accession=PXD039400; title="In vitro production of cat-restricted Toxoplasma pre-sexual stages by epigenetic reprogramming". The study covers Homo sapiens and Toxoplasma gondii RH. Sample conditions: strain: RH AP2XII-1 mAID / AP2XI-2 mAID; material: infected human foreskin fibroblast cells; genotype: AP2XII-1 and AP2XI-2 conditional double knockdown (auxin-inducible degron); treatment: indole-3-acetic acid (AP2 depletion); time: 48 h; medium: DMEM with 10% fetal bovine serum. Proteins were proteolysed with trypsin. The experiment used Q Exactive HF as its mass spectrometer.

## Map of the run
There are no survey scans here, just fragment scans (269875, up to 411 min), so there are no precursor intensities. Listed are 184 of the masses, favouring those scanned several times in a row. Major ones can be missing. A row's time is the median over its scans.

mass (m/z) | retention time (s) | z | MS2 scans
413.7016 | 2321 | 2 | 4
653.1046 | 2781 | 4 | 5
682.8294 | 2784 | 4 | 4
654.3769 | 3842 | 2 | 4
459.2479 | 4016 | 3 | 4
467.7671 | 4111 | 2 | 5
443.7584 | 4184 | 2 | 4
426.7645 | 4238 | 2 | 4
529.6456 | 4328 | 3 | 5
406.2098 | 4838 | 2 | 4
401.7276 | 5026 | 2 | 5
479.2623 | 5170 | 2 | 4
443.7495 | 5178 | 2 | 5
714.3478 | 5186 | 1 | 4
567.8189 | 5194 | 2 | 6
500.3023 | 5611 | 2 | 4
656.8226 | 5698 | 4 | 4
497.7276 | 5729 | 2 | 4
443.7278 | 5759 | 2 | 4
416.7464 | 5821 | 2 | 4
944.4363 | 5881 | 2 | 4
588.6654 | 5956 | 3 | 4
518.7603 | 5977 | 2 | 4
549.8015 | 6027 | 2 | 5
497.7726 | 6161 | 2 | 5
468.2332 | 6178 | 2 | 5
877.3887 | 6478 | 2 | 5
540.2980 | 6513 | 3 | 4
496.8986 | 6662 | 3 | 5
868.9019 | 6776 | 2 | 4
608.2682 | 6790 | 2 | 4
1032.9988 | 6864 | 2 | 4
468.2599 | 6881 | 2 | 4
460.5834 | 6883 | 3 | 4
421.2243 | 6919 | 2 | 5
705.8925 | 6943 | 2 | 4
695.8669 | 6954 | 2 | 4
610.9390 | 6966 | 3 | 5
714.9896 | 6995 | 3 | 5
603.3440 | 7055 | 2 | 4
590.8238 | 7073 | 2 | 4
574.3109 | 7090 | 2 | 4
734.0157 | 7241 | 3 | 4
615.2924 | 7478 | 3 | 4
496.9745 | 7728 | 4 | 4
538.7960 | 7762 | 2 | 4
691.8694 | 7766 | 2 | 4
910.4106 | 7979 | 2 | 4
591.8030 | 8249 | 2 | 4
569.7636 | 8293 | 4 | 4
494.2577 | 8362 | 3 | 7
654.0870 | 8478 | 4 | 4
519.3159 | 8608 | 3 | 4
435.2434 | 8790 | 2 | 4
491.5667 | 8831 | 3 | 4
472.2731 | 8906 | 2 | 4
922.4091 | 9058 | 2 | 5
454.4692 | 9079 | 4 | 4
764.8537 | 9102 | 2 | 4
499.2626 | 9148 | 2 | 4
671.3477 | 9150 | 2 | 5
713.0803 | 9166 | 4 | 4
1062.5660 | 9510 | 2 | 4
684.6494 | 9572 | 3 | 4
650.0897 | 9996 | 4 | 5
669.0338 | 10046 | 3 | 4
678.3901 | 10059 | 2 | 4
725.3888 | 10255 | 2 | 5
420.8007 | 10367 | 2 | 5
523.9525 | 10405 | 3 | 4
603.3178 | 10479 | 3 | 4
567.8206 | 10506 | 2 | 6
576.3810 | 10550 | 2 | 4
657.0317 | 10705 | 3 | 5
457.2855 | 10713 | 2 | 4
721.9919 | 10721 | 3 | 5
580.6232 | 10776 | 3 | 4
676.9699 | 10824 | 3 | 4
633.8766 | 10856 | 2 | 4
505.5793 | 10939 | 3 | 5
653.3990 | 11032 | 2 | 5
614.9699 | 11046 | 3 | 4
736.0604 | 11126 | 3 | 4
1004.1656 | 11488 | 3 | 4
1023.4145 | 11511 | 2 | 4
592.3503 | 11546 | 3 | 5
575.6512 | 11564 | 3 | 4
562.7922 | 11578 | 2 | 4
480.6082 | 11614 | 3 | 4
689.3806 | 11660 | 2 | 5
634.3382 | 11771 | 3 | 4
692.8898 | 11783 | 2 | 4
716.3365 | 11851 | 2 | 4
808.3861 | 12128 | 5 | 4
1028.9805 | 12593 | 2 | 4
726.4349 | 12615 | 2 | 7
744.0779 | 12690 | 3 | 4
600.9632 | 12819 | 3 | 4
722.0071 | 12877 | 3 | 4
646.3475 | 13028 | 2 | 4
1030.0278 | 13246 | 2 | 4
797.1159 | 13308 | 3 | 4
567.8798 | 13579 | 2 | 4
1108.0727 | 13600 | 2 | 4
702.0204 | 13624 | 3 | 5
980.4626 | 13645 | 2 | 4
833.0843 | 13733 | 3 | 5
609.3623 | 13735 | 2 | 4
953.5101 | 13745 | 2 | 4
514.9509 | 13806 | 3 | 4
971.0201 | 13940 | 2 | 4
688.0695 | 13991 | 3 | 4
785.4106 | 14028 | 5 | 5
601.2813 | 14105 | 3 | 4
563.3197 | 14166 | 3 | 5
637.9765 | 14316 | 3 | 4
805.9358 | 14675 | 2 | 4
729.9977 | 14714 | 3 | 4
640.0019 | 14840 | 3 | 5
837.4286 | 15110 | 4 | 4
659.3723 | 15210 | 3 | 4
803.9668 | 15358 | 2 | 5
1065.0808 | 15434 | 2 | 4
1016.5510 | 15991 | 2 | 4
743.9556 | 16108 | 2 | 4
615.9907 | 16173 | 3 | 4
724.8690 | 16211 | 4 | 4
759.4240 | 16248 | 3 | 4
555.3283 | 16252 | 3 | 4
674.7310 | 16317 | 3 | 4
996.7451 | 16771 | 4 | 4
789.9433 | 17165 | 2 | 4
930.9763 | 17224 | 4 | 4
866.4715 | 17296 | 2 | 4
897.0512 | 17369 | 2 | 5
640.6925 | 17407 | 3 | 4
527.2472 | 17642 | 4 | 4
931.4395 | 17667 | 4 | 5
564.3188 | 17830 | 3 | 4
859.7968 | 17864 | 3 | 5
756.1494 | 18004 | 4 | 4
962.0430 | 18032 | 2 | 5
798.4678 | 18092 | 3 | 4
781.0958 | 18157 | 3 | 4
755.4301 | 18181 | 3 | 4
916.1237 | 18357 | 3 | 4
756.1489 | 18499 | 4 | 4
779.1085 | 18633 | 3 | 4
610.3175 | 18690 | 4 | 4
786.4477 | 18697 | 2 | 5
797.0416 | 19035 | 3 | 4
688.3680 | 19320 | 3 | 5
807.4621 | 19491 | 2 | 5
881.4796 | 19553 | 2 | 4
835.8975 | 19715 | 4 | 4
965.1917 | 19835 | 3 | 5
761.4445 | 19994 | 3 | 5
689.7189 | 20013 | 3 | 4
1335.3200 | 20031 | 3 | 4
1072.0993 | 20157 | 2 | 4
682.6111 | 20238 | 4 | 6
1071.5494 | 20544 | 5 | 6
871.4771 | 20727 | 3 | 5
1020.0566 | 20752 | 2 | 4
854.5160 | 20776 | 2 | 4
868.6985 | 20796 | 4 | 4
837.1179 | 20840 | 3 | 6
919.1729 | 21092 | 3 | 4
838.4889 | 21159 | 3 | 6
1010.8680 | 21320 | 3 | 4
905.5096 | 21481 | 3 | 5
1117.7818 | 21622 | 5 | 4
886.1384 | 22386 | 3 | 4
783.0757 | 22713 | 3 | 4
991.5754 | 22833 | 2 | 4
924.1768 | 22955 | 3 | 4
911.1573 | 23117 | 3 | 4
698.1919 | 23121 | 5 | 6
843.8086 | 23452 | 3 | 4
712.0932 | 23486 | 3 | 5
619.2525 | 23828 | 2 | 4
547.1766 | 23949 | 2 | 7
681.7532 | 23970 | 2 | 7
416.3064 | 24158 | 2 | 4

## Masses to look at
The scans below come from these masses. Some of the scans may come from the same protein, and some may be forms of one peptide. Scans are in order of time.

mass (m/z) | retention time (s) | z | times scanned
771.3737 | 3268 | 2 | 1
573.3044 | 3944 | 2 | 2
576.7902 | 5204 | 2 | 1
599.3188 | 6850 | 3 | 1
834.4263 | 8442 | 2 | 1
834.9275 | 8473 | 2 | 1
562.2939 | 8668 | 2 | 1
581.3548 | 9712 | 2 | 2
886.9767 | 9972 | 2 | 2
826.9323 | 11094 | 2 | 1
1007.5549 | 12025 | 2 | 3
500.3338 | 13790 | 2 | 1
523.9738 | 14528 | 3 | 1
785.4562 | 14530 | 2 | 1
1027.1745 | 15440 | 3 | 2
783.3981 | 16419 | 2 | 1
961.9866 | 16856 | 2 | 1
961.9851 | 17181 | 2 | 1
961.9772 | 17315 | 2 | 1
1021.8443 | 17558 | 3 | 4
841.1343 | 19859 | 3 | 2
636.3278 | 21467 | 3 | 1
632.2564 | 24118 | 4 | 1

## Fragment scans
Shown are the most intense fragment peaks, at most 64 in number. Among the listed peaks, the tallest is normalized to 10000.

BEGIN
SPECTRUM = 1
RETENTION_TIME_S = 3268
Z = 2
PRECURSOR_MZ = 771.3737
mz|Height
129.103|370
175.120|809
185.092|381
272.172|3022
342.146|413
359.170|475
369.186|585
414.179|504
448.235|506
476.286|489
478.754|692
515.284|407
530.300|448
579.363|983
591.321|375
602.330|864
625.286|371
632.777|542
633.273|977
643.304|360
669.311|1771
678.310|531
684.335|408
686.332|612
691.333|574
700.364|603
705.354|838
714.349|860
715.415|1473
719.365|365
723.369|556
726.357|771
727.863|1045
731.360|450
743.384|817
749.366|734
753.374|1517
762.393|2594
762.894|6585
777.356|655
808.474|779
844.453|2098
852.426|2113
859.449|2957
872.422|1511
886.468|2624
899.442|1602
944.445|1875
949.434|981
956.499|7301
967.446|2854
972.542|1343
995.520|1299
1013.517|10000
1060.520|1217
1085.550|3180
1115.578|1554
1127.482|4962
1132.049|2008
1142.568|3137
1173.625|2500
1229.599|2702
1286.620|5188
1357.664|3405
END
Peptide call: SPAGSEGPPGGQTPFR
Probability: 0.99
Not ruled out: none in contention
Source protein: Glutamate 5-kinase domain-containing protein (TGVEG_265010, V4ZIH5, Toxoplasma gondii)
What each peak is:
| m/z | ion |
|---|---|
| 175.120 | y1 |
| 185.092 | b2 |
| 478.754 | y9^2 |
| 727.863 | y15^2 |
| 762.393 | y7 |
| 859.449 | y8 |
| 956.499 | y9 |
| 995.520 | y10-18 |
| 1013.517 | y10 |
| 1142.568 | y11 |
| 1229.599 | y12 |
| 1286.620 | y13 |
| 1357.664 | y14 |

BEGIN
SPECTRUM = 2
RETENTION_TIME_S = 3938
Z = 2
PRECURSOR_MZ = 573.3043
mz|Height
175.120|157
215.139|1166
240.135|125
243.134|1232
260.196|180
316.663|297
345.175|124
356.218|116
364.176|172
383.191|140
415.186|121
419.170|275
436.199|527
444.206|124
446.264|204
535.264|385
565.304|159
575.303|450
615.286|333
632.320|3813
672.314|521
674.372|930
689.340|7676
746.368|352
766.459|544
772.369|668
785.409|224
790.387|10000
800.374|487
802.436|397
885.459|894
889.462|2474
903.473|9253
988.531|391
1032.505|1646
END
Peptide call: LELTGPVC(cam)TR
Probability: 0.99
Not ruled out: none in contention
Source protein: protein-synthesizing GTPase (BN1205_061320, B9PW44, Toxoplasma gondii)
What each peak is:
| m/z | ion |
|---|---|
| 175.120 | y1 |
| 215.139 | a2 |
| 243.134 | b2 |
| 316.663 | y5^2 |
| 345.175 | y6^2 |
| 356.218 | b3 |
| 419.170 | y3-17 |
| 436.199 | y3 |
| 535.264 | y4 |
| 615.286 | y5-17 |
| 632.320 | y5 |
| 672.314 | y6-17 |
| 689.340 | y6 |
| 772.369 | y7-18 |
| 790.387 | y7 |
| 885.459 | y8-18 |
| 903.473 | y8 |
| 1032.505 | y9 |
Looks chimeric with: ASVSQVEADLK (2+, m/z 573.81): y2 260.196, y4 446.264, y5 575.303, y6 674.372, y7 802.436, y8 889.462, y9 988.531

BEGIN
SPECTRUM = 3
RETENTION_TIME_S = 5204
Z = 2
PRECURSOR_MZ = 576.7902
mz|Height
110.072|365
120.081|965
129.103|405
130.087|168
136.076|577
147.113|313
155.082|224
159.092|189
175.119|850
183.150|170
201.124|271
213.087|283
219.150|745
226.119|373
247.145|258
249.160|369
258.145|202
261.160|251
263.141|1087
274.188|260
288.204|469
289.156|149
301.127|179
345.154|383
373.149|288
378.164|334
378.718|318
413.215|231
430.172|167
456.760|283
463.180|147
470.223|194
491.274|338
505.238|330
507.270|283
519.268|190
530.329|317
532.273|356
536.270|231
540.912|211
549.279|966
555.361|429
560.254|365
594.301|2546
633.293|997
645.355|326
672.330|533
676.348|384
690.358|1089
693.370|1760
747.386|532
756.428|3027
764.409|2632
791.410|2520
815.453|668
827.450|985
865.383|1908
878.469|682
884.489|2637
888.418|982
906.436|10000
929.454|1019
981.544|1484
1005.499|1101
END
Peptide call: FVDTIC(cam)ELR
Probability: 0.99
Not ruled out: none in contention
Source protein: Glutamate 5-kinase domain-containing protein (TGVEG_265010, V4ZIH5, Toxoplasma gondii)
What each peak is:
| m/z | ion |
|---|---|
| 120.081 | imm. F |
| 175.119 | y1 |
| 219.150 | a2 |
| 247.145 | b2 |
| 288.204 | y2 |
| 560.254 | y4-17 |
| 690.358 | y5 |
| 791.410 | y6 |
| 865.383 | b7 |
| 888.418 | y7-18 |
| 906.436 | y7 |
| 1005.499 | y8 |

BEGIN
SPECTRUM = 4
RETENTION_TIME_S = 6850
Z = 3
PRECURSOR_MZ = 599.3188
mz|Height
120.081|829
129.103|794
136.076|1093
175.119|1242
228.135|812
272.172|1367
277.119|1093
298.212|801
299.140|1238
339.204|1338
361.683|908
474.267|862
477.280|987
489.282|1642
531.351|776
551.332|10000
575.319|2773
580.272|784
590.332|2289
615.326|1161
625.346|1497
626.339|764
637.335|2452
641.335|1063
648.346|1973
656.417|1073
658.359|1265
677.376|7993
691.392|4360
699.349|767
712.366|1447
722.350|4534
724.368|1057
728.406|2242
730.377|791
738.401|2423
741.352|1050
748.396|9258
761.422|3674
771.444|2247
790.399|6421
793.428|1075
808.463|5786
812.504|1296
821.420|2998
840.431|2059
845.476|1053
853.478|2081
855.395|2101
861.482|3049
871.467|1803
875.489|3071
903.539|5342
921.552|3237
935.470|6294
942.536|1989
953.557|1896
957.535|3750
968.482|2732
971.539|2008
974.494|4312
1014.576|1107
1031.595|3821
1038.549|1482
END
Peptide call: KGEFLM(ox)VNIASTSVGAR
Probability: 0.99
Not ruled out: none in contention
Source protein: protein-synthesizing GTPase (BN1205_061320, B9PW44, Toxoplasma gondii)
What each peak is:
| m/z | ion |
|---|---|
| 120.081 | imm. F |
| 175.119 | y1 |
| 228.135 | int(VGA) |
| 361.683 | b6^2 |
| 489.282 | y5 |
| 575.319 | b5 |
| 590.332 | y6 |
| 658.359 | b6-64 |
| 722.350 | b6 |
| 730.377 | y8-18 |
| 748.396 | y8 |
| 793.428 | a7 |
| 821.420 | b7 |
| 861.482 | y9 |
| 871.467 | b8-64 |
| 935.470 | b8 |

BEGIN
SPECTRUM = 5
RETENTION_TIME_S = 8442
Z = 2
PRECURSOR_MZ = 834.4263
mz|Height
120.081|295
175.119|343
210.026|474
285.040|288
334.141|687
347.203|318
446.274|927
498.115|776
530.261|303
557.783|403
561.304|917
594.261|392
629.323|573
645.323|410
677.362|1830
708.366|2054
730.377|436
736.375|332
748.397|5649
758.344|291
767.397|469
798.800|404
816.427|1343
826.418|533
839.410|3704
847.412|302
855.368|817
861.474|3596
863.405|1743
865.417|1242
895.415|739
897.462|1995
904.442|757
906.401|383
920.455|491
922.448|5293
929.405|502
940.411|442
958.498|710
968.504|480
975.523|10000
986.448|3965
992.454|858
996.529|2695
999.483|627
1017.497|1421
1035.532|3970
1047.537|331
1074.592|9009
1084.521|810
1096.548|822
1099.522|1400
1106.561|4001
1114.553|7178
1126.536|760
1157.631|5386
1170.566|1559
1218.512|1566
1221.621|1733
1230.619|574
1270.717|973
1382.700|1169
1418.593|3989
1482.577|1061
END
Relative to scan 4, the neutral mass is about 128.10 Da lighter. Recurring here: that scan's y1, y8 and y9. Moved by the same mass: that scan's b6 to 594.261 (b5 here).
Peptide call: GEFLM(ox)VNIASTSVGAR
Probability: 0.99
Not ruled out: none in contention
Source protein: protein-synthesizing GTPase (BN1205_061320, B9PW44, Toxoplasma gondii)
What each peak is:
| m/z | ion |
|---|---|
| 120.081 | imm. F |
| 175.119 | y1 |
| 334.141 | b3 |
| 530.261 | b5-64 |
| 594.261 | b5 |
| 677.362 | y7 |
| 748.397 | y8 |
| 861.474 | y9 |
| 920.455 | b8 |
| 958.498 | y10-17 |
| 975.523 | y10 |
| 1074.592 | y11 |
| 1157.631 | y12-64 |
| 1221.621 | y12 |
| 1270.717 | y13-64 |

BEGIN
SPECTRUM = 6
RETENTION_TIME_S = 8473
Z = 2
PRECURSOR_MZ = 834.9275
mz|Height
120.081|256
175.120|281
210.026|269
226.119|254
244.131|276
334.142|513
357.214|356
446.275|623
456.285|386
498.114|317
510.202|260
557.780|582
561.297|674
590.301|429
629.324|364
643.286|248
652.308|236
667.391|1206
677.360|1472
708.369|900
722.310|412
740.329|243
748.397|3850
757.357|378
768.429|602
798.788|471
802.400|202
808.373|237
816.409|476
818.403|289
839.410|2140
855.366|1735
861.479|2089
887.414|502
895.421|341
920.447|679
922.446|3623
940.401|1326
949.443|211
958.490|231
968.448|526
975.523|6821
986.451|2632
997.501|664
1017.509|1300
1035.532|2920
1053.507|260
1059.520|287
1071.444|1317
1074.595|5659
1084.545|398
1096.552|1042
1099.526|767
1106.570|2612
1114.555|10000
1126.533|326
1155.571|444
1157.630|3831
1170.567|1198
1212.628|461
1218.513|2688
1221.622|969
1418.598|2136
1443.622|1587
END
Peptide call: GEFLM(ox)VNIASTSVGAR as its M+1 isotope
Probability: 0.99
Not ruled out: none in contention
Source protein: protein-synthesizing GTPase (BN1205_061320, B9PW44, Toxoplasma gondii)
What each peak is:
| m/z | ion |
|---|---|
| 120.081 | imm. F |
| 175.120 | y1 |
| 226.119 | int(SVG-18) |
| 244.131 | int(SVG) |
| 334.142 | b3 |
| 677.360 | y7 |
| 748.397 | y8 |
| 861.479 | y9 |
| 920.447 | b8 |
| 958.490 | y10-17 |
| 975.523 | y10 |
| 1074.595 | y11 |
| 1157.630 | y12-64 |
| 1221.622 | y12 |

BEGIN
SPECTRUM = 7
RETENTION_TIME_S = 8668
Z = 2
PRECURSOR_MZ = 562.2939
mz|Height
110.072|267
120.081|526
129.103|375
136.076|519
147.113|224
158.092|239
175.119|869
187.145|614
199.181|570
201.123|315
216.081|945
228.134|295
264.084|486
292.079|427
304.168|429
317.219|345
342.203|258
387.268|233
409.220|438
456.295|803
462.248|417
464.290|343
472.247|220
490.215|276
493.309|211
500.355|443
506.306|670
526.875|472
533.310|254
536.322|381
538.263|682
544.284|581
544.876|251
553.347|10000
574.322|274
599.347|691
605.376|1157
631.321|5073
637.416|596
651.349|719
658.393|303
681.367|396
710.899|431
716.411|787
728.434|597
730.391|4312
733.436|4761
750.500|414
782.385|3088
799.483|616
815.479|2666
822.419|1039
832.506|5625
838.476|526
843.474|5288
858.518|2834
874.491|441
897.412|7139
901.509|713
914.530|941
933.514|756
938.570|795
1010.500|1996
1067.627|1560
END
Peptide call: ILDMLEYAR
Probability: 0.99
Not ruled out: none in contention
Source protein: Glutamate 5-kinase domain-containing protein (TGVEG_265010, V4ZIH5, Toxoplasma gondii)
What each peak is:
| m/z | ion |
|---|---|
| 136.076 | imm. Y |
| 158.092 | y1-17 |
| 175.119 | y1 |
| 199.181 | a2 |
| 342.203 | b3 |
| 409.220 | y3 |
| 538.263 | y4 |
| 651.349 | y5 |
| 782.385 | y6 |
| 897.412 | y7 |
| 1010.500 | y8 |

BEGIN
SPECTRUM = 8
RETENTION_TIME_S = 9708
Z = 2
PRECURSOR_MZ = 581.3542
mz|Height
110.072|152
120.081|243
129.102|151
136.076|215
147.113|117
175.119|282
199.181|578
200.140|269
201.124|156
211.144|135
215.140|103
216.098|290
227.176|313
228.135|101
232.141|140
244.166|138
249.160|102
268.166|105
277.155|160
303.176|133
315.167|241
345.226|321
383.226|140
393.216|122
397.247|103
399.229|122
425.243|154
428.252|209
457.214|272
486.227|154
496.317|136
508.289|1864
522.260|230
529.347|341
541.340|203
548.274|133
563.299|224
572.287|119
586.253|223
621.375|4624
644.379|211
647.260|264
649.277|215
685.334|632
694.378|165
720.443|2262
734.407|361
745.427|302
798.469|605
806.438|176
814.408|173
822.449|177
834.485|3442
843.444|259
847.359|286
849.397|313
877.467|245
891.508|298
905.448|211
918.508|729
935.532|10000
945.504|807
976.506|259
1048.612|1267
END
Peptide call: LLTNVLYIGR
Probability: 0.99
Not ruled out: none in contention
Source protein: Derlin (BN1205_013580, A0A0F7UN14, Toxoplasma gondii)
What each peak is:
| m/z | ion |
|---|---|
| 136.076 | imm. Y |
| 175.119 | y1 |
| 199.181 | a2 |
| 215.140 | int(LT) |
| 216.098 | int(TN) |
| 227.176 | b2 |
| 232.141 | y2 |
| 249.160 | int(LY-28) |
| 277.155 | int(LY) |
| 315.167 | int(TNV) |
| 345.226 | y3 |
| 425.243 | b4-17 |
| 428.252 | int(LTNV) |
| 508.289 | y4 |
| 541.340 | b5 |
| 621.375 | y5 |
| 720.443 | y6 |
| 834.485 | y7 |
| 918.508 | y8-17 |
| 935.532 | y8 |
| 1048.612 | y9 |

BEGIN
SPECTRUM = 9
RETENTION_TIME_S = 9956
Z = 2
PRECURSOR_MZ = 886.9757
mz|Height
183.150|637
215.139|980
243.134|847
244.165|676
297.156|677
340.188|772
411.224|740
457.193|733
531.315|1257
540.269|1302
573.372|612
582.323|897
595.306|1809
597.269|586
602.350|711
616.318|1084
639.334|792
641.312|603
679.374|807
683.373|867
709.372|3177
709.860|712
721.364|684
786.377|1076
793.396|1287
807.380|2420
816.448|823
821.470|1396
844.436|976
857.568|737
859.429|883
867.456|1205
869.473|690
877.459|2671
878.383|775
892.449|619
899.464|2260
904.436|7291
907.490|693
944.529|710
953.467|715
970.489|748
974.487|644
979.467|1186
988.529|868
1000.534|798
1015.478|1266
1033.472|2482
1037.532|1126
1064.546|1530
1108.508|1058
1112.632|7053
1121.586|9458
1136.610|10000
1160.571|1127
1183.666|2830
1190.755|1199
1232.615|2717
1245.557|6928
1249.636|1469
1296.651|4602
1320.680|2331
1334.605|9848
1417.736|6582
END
Peptide call: EILPAQGGADLLSYTPK
Probability: 0.99
Not ruled out: none in contention
Source protein: Derlin (BN1205_013580, A0A0F7UN14, Toxoplasma gondii)
What each peak is:
| m/z | ion |
|---|---|
| 215.139 | a2 |
| 243.134 | b2 |
| 244.165 | y2 |
| 297.156 | int(PAQ) |
| 595.306 | y5 |
| 616.318 | y12-18^2 |
| 709.372 | y14^2 |
| 821.470 | y7 |
| 1064.546 | y10 |
| 1121.586 | y11 |
| 1232.615 | y12-17 |
| 1249.636 | y12 |
| 1320.680 | y13 |
| 1417.736 | y14 |

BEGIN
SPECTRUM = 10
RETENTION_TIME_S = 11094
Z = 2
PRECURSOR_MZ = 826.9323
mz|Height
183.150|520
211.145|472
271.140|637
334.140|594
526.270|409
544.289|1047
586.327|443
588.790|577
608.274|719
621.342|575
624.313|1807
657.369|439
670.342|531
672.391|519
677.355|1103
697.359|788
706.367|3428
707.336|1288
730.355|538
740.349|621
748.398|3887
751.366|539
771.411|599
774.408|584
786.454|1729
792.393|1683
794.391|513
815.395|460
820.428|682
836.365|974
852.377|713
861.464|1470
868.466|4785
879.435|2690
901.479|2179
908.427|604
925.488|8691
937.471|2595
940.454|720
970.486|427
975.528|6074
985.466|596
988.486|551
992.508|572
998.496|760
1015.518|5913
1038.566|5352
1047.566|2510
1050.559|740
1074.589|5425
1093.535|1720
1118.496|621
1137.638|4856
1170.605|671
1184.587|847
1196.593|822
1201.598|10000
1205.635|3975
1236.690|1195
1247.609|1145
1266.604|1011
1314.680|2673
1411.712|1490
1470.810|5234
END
Peptide call: GEFLMVNIASTSVGAR as its M+1 isotope
Probability: 0.90
Not ruled out: none in contention
Source protein: protein-synthesizing GTPase (BN1205_061320, B9PW44, Toxoplasma gondii)
What each peak is:
| m/z | ion |
|---|---|
| 334.140 | b3 |
| 677.355 | y7 |
| 748.398 | y8 |
| 975.528 | y10 |
| 1074.589 | y11 |
| 1205.635 | y12 |

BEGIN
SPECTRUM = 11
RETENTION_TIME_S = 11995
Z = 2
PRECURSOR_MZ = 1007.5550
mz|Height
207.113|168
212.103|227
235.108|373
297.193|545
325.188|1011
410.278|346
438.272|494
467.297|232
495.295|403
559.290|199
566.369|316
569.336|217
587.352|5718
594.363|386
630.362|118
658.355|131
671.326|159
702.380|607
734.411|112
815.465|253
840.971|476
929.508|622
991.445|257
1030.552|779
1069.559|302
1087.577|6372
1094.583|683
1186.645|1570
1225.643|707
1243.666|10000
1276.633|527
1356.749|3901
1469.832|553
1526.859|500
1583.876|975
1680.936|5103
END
Peptide call: YAVPGGLIGVGTNIDPTLTR
Probability: 0.99
Not ruled out: none in contention
Source protein: protein-synthesizing GTPase (BN1205_061320, B9PW44, Toxoplasma gondii)
What each peak is:
| m/z | ion |
|---|---|
| 207.113 | a2 |
| 212.103 | int(PGG) |
| 235.108 | b2 |
| 325.188 | int(AVPG) |
| 438.272 | int(PGGLI) |
| 495.295 | int(PGGLIG) |
| 569.336 | y5-18 |
| 587.352 | y5 |
| 630.362 | a7 |
| 658.355 | b7 |
| 702.380 | y6 |
| 815.465 | y7 |
| 840.971 | y17^2 |
| 929.508 | y8 |
| 1030.552 | y9 |
| 1069.559 | y10-18 |
| 1087.577 | y10 |
| 1186.645 | y11 |
| 1243.666 | y12 |
| 1356.749 | y13 |
| 1469.832 | y14 |
| 1526.859 | y15 |
| 1583.876 | y16 |
| 1680.936 | y17 |

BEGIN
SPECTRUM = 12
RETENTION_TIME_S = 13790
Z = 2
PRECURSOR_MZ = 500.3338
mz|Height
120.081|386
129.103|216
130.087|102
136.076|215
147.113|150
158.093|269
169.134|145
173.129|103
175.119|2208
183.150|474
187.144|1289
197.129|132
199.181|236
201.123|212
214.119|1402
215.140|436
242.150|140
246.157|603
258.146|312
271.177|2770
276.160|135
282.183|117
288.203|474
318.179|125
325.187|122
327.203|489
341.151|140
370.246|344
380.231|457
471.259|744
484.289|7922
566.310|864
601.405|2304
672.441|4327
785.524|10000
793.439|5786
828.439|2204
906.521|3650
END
Peptide call: TLLASILLR
Probability: 0.99
Not ruled out: none in contention
Source protein: Ras GTPase-activating protein 1 (RASA1, P20936, Homo sapiens)
What each peak is:
| m/z | ion |
|---|---|
| 158.093 | y1-17 |
| 173.129 | int(SI-28) |
| 175.119 | y1 |
| 187.144 | a2 |
| 197.129 | b2-18 |
| 201.123 | int(SI) |
| 215.140 | b2 |
| 271.177 | y2-17 |
| 288.203 | y2 |
| 601.405 | y5 |
| 672.441 | y6 |
| 785.524 | y7 |

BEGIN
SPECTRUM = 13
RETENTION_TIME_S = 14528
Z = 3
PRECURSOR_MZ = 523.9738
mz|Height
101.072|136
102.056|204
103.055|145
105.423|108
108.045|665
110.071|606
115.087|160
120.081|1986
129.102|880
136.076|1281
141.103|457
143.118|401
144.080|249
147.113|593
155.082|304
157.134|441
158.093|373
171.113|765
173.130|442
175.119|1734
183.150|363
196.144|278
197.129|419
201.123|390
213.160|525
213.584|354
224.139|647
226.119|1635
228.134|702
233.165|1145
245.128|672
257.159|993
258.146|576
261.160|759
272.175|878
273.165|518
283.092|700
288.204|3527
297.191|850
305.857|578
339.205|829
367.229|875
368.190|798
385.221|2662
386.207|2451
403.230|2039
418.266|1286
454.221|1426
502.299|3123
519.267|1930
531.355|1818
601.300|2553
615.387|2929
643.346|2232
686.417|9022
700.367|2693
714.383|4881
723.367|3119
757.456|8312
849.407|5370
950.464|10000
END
Peptide call: IFIDPGAVAALVQQK
Probability: 0.99
Not ruled out: none in contention
Source protein: Glutamate 5-kinase domain-containing protein (TGVEG_265010, V4ZIH5, Toxoplasma gondii)
What each peak is:
| m/z | ion |
|---|---|
| 101.072 | imm. Q |
| 120.081 | imm. F |
| 129.102 | y1-18 |
| 143.118 | int(AV-28) |
| 147.113 | y1 |
| 155.082 | int(PG) |
| 171.113 | int(AV) |
| 213.160 | int(LV) |
| 226.119 | int(PGA) |
| 228.134 | int(VQ) |
| 233.165 | a2 |
| 257.159 | y2-18 |
| 258.146 | y2-17 |
| 261.160 | b2 |
| 385.221 | y3-18 |
| 386.207 | y3-17 |
| 403.230 | y3 |
| 502.299 | y4 |
| 615.387 | y5 |
| 643.346 | b6 |
| 686.417 | y6 |
| 714.383 | b7 |
| 757.456 | y7 |

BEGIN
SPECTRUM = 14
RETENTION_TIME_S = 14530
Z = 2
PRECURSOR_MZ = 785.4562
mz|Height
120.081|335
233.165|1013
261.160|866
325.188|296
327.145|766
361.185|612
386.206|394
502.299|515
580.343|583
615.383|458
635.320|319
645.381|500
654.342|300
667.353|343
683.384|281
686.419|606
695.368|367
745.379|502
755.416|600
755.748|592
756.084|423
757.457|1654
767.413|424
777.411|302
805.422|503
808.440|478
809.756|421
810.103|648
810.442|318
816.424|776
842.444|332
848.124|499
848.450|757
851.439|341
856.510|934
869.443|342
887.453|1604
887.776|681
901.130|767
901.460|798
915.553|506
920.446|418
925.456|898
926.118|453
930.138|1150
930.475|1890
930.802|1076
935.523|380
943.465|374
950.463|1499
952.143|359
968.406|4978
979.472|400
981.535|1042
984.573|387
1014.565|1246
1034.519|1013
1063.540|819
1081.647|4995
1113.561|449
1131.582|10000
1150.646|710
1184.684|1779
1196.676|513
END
Same neutral mass as scan 13, in a different charge state and at about the same time. The peaks in common include that scan's b2, y4, y5, y6 and y7.
Peptide call: IFIDPGAVAALVQQK
Probability: 0.99
Not ruled out: none in contention
Source protein: Glutamate 5-kinase domain-containing protein (TGVEG_265010, V4ZIH5, Toxoplasma gondii)
What each peak is:
| m/z | ion |
|---|---|
| 120.081 | imm. F |
| 233.165 | a2 |
| 261.160 | b2 |
| 325.188 | int(PGAV) |
| 386.206 | y3-17 |
| 502.299 | y4 |
| 615.383 | y5 |
| 686.419 | y6 |
| 757.457 | y7 |
| 984.573 | y10 |
| 1081.647 | y11 |
| 1196.676 | y12 |

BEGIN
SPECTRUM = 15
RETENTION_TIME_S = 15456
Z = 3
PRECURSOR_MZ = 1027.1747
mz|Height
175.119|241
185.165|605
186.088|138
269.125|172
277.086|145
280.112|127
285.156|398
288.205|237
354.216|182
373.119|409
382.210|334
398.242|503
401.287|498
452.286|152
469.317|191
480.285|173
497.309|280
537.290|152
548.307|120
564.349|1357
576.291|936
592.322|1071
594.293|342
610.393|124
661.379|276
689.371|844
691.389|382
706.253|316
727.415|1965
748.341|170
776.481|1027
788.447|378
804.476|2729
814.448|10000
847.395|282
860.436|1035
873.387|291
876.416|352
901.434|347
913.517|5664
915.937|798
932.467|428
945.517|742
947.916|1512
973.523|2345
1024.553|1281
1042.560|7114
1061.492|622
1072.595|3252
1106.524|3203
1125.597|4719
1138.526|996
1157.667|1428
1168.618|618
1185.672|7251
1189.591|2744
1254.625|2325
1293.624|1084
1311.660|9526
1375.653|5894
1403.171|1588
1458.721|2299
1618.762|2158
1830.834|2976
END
Peptide call: LVGQVLGHPGNLPDC(cam)FGEM(ox)EVSYYLLR
Probability: 0.99
Not ruled out: none in contention
Source protein: protein-synthesizing GTPase (BN1205_061320, B9PW44, Toxoplasma gondii)
What each peak is:
| m/z | ion |
|---|---|
| 175.119 | y1 |
| 185.165 | a2 |
| 186.088 | int(GQ) |
| 269.125 | int(PGN) |
| 277.086 | int(EM(ox)) |
| 285.156 | int(VGQ) |
| 288.205 | y2 |
| 373.119 | int(PDC(cam)) |
| 382.210 | int(PGNL) |
| 398.242 | b4 |
| 401.287 | y3 |
| 469.317 | a5 |
| 480.285 | b5-17 |
| 497.309 | b5 |
| 564.349 | y4 |
| 594.293 | int(PGNLPD) |
| 610.393 | b6 |
| 706.253 | int(PDC(cam)FGE) |
| 727.415 | y5 |
| 776.481 | a8 |
| 804.476 | b8 |
| 814.448 | y6 |
| 913.517 | y7 |
| 947.916 | y15^2 |
| 1024.553 | y8-18 |
| 1042.560 | y8 |
| 1061.492 | y17^2 |
| 1072.595 | b11 |
| 1106.524 | y19-64^2 |
| 1125.597 | y9-64 |
| 1138.526 | y19^2 |
| 1185.672 | b12 |
| 1189.591 | y9 |
| 1311.660 | y11-64 |
| 1375.653 | y11 |
| 1458.721 | y12-64 |
| 1618.762 | y13-64 |
| 1830.834 | y15-64 |

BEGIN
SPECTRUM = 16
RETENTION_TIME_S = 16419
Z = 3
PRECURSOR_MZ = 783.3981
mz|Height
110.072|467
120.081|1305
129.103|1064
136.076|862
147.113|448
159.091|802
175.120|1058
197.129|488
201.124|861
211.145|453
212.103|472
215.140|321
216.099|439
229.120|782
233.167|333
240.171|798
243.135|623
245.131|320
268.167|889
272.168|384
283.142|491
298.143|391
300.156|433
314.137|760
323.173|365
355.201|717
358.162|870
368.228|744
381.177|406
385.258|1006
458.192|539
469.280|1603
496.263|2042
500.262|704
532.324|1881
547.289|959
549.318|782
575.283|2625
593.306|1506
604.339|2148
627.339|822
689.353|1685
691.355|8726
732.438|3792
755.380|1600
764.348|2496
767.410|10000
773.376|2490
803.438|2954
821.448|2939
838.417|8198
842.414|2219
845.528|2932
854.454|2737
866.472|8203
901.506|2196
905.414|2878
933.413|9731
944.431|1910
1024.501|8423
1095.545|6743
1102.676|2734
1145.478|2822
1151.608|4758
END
Peptide call: RSETTPTC(cam)PDTGSLLSLFPLR
Probability: 0.90
Not ruled out: none in contention
Source protein: Glutamate 5-kinase domain-containing protein (TGVEG_265010, V4ZIH5, Toxoplasma gondii)
What each peak is:
| m/z | ion |
|---|---|
| 120.081 | imm. F |
| 175.120 | y1 |
| 300.156 | int(TTP) |
| 314.137 | int(PDT) |
| 368.228 | y3-17 |
| 385.258 | y3 |
| 458.192 | int(PDTGS) |
| 532.324 | y4 |
| 547.289 | a5 |
| 575.283 | b5 |
| 732.438 | y6 |
| 755.380 | b7-18 |
| 773.376 | b7 |
| 845.528 | y7 |
| 905.414 | a8 |
| 933.413 | b8 |
| 1102.676 | y10 |
| 1145.478 | b10 |

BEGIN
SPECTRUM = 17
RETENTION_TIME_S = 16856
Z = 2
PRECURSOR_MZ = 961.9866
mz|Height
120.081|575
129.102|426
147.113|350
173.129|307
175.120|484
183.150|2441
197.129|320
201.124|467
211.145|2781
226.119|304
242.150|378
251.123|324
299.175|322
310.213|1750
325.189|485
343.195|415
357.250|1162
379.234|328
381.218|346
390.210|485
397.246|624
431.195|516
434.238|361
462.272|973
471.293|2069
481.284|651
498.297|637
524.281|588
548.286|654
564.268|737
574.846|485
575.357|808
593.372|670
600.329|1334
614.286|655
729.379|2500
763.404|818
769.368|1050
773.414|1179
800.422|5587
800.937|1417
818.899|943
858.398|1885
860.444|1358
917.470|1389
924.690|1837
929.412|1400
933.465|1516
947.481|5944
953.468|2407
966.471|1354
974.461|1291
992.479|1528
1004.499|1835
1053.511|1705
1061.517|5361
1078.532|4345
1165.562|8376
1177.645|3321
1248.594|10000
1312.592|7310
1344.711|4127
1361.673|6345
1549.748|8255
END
Peptide call: PIVSTIM(ox)SMFAEENPLK
Probability: 0.99
Not ruled out: none in contention
Source protein: protein-synthesizing GTPase (BN1205_061320, B9PW44, Toxoplasma gondii)
What each peak is:
| m/z | ion |
|---|---|
| 120.081 | imm. F |
| 129.102 | y1-18 |
| 147.113 | y1 |
| 183.150 | a2 |
| 211.145 | b2 |
| 310.213 | b3 |
| 325.189 | int(NPL) |
| 357.250 | y3 |
| 379.234 | b4-18 |
| 397.246 | b4 |
| 471.293 | y4 |
| 498.297 | b5 |
| 593.372 | b6-18 |
| 729.379 | y6 |
| 800.422 | y7 |
| 947.481 | y8 |
| 953.468 | p-17^2 |
| 1078.532 | y9 |
| 1165.562 | y10 |
| 1248.594 | y11-64 |
| 1312.592 | y11 |
| 1361.673 | y12-64 |

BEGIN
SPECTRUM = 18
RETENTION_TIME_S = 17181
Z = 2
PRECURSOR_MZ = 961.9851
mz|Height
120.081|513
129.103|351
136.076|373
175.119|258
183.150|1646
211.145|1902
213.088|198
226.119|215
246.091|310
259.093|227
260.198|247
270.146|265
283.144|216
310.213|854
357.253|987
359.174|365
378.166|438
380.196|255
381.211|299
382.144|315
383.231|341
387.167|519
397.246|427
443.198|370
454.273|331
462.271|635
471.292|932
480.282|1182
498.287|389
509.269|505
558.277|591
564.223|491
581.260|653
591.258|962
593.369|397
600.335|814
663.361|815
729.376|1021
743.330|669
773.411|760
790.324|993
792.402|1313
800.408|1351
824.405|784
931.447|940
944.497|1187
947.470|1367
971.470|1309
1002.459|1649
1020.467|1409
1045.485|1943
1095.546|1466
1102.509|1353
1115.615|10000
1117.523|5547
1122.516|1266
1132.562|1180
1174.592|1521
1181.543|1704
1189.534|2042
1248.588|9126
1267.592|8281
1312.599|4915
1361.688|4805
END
Same precursor as scan 17, but 5 min later. A modification may sit on another residue here, which would move the fragments between the two sites. The peaks in common include that scan's b4, b5, y3, y4, y6, y7, y8 and y11.
Peptide call: PIVSTIMSM(ox)FAEENPLK
Probability: 0.95
Not ruled out: none in contention
Source protein: protein-synthesizing GTPase (BN1205_061320, B9PW44, Toxoplasma gondii)
What each peak is:
| m/z | ion |
|---|---|
| 120.081 | imm. F |
| 129.103 | y1-18 |
| 183.150 | a2 |
| 211.145 | b2 |
| 260.198 | y2 |
| 310.213 | b3 |
| 357.253 | y3 |
| 382.144 | int(SM(ox)F) |
| 397.246 | b4 |
| 454.273 | y4-17 |
| 471.292 | y4 |
| 480.282 | b5-18 |
| 498.287 | b5 |
| 593.369 | b6-18 |
| 600.335 | y5 |
| 729.376 | y6 |
| 800.408 | y7 |
| 947.470 | y8 |
| 1181.543 | y10 |
| 1248.588 | y11-64 |
| 1312.599 | y11 |

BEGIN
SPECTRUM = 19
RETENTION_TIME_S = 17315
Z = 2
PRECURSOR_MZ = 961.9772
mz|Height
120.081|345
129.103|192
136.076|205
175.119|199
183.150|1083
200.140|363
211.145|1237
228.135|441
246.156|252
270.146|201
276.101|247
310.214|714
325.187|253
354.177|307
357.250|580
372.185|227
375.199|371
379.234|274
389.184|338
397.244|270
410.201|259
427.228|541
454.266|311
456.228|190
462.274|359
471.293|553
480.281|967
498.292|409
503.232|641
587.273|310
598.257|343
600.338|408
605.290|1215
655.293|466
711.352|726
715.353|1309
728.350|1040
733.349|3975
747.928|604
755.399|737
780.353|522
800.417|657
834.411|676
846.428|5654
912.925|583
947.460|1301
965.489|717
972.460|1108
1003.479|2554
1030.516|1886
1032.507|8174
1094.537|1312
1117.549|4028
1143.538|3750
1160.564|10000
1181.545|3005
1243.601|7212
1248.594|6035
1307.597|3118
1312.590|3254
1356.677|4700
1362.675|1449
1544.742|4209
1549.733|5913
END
Same precursor as scan 18, but 2 min later. The peaks in common include scan 18's b4, b5, y3, y4, y5, y7, y10 and y11.
Peptide call: PIVSTIMSM(ox)FAEENPLK
Probability: 0.90
Not ruled out: none in contention
Source protein: protein-synthesizing GTPase (BN1205_061320, B9PW44, Toxoplasma gondii)
What each peak is:
| m/z | ion |
|---|---|
| 120.081 | imm. F |
| 129.103 | y1-18 |
| 183.150 | a2 |
| 211.145 | b2 |
| 310.214 | b3 |
| 357.250 | y3 |
| 379.234 | b4-18 |
| 397.244 | b4 |
| 454.266 | y4-17 |
| 471.293 | y4 |
| 480.281 | b5-18 |
| 498.292 | b5 |
| 600.338 | y5 |
| 800.417 | y7 |
| 1030.516 | y9-64 |
| 1094.537 | y9 |
| 1117.549 | y10-64 |
| 1181.545 | y10 |
| 1248.594 | y11-64 |
| 1312.590 | y11 |

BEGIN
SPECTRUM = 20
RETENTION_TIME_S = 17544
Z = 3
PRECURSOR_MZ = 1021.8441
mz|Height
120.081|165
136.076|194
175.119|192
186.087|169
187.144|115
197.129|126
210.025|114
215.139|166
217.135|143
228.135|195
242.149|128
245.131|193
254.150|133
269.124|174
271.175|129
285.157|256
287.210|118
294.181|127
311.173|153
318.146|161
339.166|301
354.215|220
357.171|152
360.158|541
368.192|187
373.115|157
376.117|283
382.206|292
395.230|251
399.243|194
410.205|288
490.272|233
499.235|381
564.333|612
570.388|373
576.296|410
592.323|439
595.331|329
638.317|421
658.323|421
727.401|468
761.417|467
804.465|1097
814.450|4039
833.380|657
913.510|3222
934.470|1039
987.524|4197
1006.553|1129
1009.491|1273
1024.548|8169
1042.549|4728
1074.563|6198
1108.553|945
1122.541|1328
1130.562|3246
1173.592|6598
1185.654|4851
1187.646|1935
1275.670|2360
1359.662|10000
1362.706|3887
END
Relative to scan 15, the neutral mass is about 15.99 Da lighter. Shared peaks include that scan's b8, b12, y1, y5, y6, y7 and y8. Shifted by that mass: that scan's y9 to 1173.592, y11 to 1359.662.
Peptide call: LVGQVLGHPGNLPDC(cam)FGEMEVSYYLLR
Probability: 0.90
Not ruled out: none in contention
Source protein: protein-synthesizing GTPase (BN1205_061320, B9PW44, Toxoplasma gondii)
What each peak is:
| m/z | ion |
|---|---|
| 120.081 | imm. F |
| 136.076 | imm. Y |
| 175.119 | y1 |
| 186.087 | int(GQ) |
| 228.135 | int(QV) |
| 269.124 | int(PGN) |
| 271.175 | y2-17 |
| 285.157 | int(VGQ) |
| 360.158 | int(MEV) |
| 373.115 | int(PDC(cam)) |
| 382.206 | int(PGNL) |
| 727.401 | y5 |
| 804.465 | b8 |
| 814.450 | y6 |
| 913.510 | y7 |
| 1024.548 | y8-18 |
| 1042.549 | y8 |
| 1173.592 | y9 |
| 1185.654 | b12 |
| 1359.662 | y11 |

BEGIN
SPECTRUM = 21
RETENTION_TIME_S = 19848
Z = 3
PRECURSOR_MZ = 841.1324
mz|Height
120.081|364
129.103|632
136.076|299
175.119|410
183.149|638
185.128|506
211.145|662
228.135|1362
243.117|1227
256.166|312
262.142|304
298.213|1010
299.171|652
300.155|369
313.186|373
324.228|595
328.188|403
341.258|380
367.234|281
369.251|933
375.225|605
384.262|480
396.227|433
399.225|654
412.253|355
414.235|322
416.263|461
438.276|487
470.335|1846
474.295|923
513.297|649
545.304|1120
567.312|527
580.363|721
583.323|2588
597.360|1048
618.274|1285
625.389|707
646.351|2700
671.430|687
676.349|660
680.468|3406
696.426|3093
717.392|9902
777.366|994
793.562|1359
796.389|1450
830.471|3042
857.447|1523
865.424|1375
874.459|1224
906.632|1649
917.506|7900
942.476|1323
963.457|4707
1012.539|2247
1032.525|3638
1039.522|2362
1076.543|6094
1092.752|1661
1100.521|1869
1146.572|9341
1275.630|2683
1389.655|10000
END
Peptide call: ALLALDVIPIINENDSLATEQLR
Probability: 0.99
Not ruled out: none in contention
Source protein: Glutamate 5-kinase domain-containing protein (TGVEG_265010, V4ZIH5, Toxoplasma gondii)
What each peak is:
| m/z | ion |
|---|---|
| 175.119 | y1 |
| 183.149 | int(IP-28) |
| 185.128 | b2 |
| 211.145 | int(IP) |
| 228.135 | int(IN) |
| 298.213 | b3 |
| 300.155 | int(ALD) |
| 324.228 | int(IPI) |
| 328.188 | int(LDV) |
| 369.251 | b4 |
| 399.225 | int(ALDV) |
| 416.263 | y3 |
| 545.304 | y4 |
| 567.312 | int(PIINE) |
| 597.360 | b6 |
| 646.351 | y5 |
| 696.426 | b7 |
| 717.392 | y6 |
| 830.471 | y7 |
| 917.506 | y8 |
| 1032.525 | y9 |
| 1146.572 | y10 |
| 1275.630 | y11 |
| 1389.655 | y12 |

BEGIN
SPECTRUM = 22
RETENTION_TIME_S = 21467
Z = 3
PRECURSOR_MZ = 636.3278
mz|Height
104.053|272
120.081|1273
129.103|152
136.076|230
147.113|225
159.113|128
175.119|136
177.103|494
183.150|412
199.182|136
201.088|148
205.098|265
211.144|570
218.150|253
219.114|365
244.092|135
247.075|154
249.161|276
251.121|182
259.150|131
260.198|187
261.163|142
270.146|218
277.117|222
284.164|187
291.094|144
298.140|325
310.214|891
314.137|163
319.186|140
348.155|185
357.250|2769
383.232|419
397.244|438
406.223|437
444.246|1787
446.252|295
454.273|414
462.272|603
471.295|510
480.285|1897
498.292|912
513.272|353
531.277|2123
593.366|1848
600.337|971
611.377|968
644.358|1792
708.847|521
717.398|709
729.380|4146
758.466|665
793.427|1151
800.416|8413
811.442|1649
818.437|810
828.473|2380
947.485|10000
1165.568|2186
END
Relative to scan 19, this peptide measures about 15.98 Da lighter. Recurring here: scan 19's b2, b3, b4, b5, y3, y4, y5 and y7. Shifted by that mass: that scan's y10 to 1165.568.
Peptide call: PIVSTIMSMFAEENPLK
Probability: 0.99
Not ruled out: none in contention
Source protein: protein-synthesizing GTPase (BN1205_061320, B9PW44, Toxoplasma gondii)
What each peak is:
| m/z | ion |
|---|---|
| 104.053 | imm. M |
| 120.081 | imm. F |
| 129.103 | y1-18 |
| 147.113 | y1 |
| 183.150 | a2 |
| 201.088 | int(AE) |
| 211.144 | b2 |
| 219.114 | int(FA) |
| 244.092 | int(EN) |
| 260.198 | y2 |
| 310.214 | b3 |
| 348.155 | int(FAE) |
| 357.250 | y3 |
| 397.244 | b4 |
| 471.295 | y4 |
| 480.285 | b5-18 |
| 498.292 | b5 |
| 593.366 | b6-18 |
| 600.337 | y5 |
| 611.377 | b6 |
| 729.380 | y6 |
| 800.416 | y7 |
| 811.442 | b8-18 |
| 947.485 | y8 |
| 1165.568 | y10 |

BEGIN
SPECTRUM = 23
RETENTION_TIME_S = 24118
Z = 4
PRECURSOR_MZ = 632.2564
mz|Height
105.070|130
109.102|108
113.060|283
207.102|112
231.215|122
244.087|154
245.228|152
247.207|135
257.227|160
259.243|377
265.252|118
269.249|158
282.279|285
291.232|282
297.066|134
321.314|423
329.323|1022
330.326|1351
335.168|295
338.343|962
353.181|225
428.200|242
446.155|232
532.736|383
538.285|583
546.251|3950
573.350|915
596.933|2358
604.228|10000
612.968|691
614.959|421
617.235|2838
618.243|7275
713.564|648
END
Peptide call: not identified

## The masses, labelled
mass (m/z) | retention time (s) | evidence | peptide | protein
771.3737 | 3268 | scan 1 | SPAGSEGPPGGQTPFR | Glutamate 5-kinase domain-containing protein (V4ZIH5)
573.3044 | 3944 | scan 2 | LELTGPVC(cam)TR | protein-synthesizing GTPase (B9PW44)
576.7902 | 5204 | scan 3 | FVDTIC(cam)ELR | Glutamate 5-kinase domain-containing protein (V4ZIH5)
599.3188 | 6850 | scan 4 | KGEFLM(ox)VNIASTSVGAR | protein-synthesizing GTPase (B9PW44)
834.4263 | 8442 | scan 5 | GEFLM(ox)VNIASTSVGAR | protein-synthesizing GTPase (B9PW44)
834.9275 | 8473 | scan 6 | GEFLM(ox)VNIASTSVGAR as its M+1 isotope | protein-synthesizing GTPase (B9PW44)
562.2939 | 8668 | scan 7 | ILDMLEYAR | Glutamate 5-kinase domain-containing protein (V4ZIH5)
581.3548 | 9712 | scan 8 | LLTNVLYIGR | Derlin (A0A0F7UN14)
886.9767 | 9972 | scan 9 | EILPAQGGADLLSYTPK | Derlin (A0A0F7UN14)
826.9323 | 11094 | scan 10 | GEFLMVNIASTSVGAR as its M+1 isotope | protein-synthesizing GTPase (B9PW44)
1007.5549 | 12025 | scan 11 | YAVPGGLIGVGTNIDPTLTR | protein-synthesizing GTPase (B9PW44)
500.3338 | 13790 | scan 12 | TLLASILLR | RASA1
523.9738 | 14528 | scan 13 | IFIDPGAVAALVQQK | Glutamate 5-kinase domain-containing protein (V4ZIH5)
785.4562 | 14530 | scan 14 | IFIDPGAVAALVQQK | Glutamate 5-kinase domain-containing protein (V4ZIH5)
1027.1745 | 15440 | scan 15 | LVGQVLGHPGNLPDC(cam)FGEM(ox)EVSYYLLR | protein-synthesizing GTPase (B9PW44)
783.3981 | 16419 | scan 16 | RSETTPTC(cam)PDTGSLLSLFPLR | Glutamate 5-kinase domain-containing protein (V4ZIH5)
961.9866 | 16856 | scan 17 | PIVSTIM(ox)SMFAEENPLK | protein-synthesizing GTPase (B9PW44)
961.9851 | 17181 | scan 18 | PIVSTIMSM(ox)FAEENPLK | protein-synthesizing GTPase (B9PW44)
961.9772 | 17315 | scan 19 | PIVSTIMSM(ox)FAEENPLK | protein-synthesizing GTPase (B9PW44)
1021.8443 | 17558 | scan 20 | LVGQVLGHPGNLPDC(cam)FGEMEVSYYLLR | protein-synthesizing GTPase (B9PW44)
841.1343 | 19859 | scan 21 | ALLALDVIPIINENDSLATEQLR | Glutamate 5-kinase domain-containing protein (V4ZIH5)
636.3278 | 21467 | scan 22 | PIVSTIMSMFAEENPLK | protein-synthesizing GTPase (B9PW44)
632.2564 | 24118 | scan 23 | unknown | -

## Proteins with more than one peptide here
- Scans 1, 3, 7, 13, 14, 16 and 21: 6 peptides of Glutamate 5-kinase domain-containing protein (TGVEG_265010, V4ZIH5, Toxoplasma gondii). These scans cover residues 173-181, 265-287, 384-413, 665-679 and 784-799 of its 905 residues.
- Scans 2, 4, 5, 6, 10, 11, 15, 17, 18, 19, 20 and 22: 6 peptides of protein-synthesizing GTPase (BN1205_061320, B9PW44, Toxoplasma gondii). These scans cover residues 307-343, 347-373, 394-410 and 421-430 of its 465 residues.
- Scans 8 and 9: 2 peptides of Derlin (BN1205_013580, A0A0F7UN14, Toxoplasma gondii). These scans cover residues 70-79 and 205-221 of its 293 residues.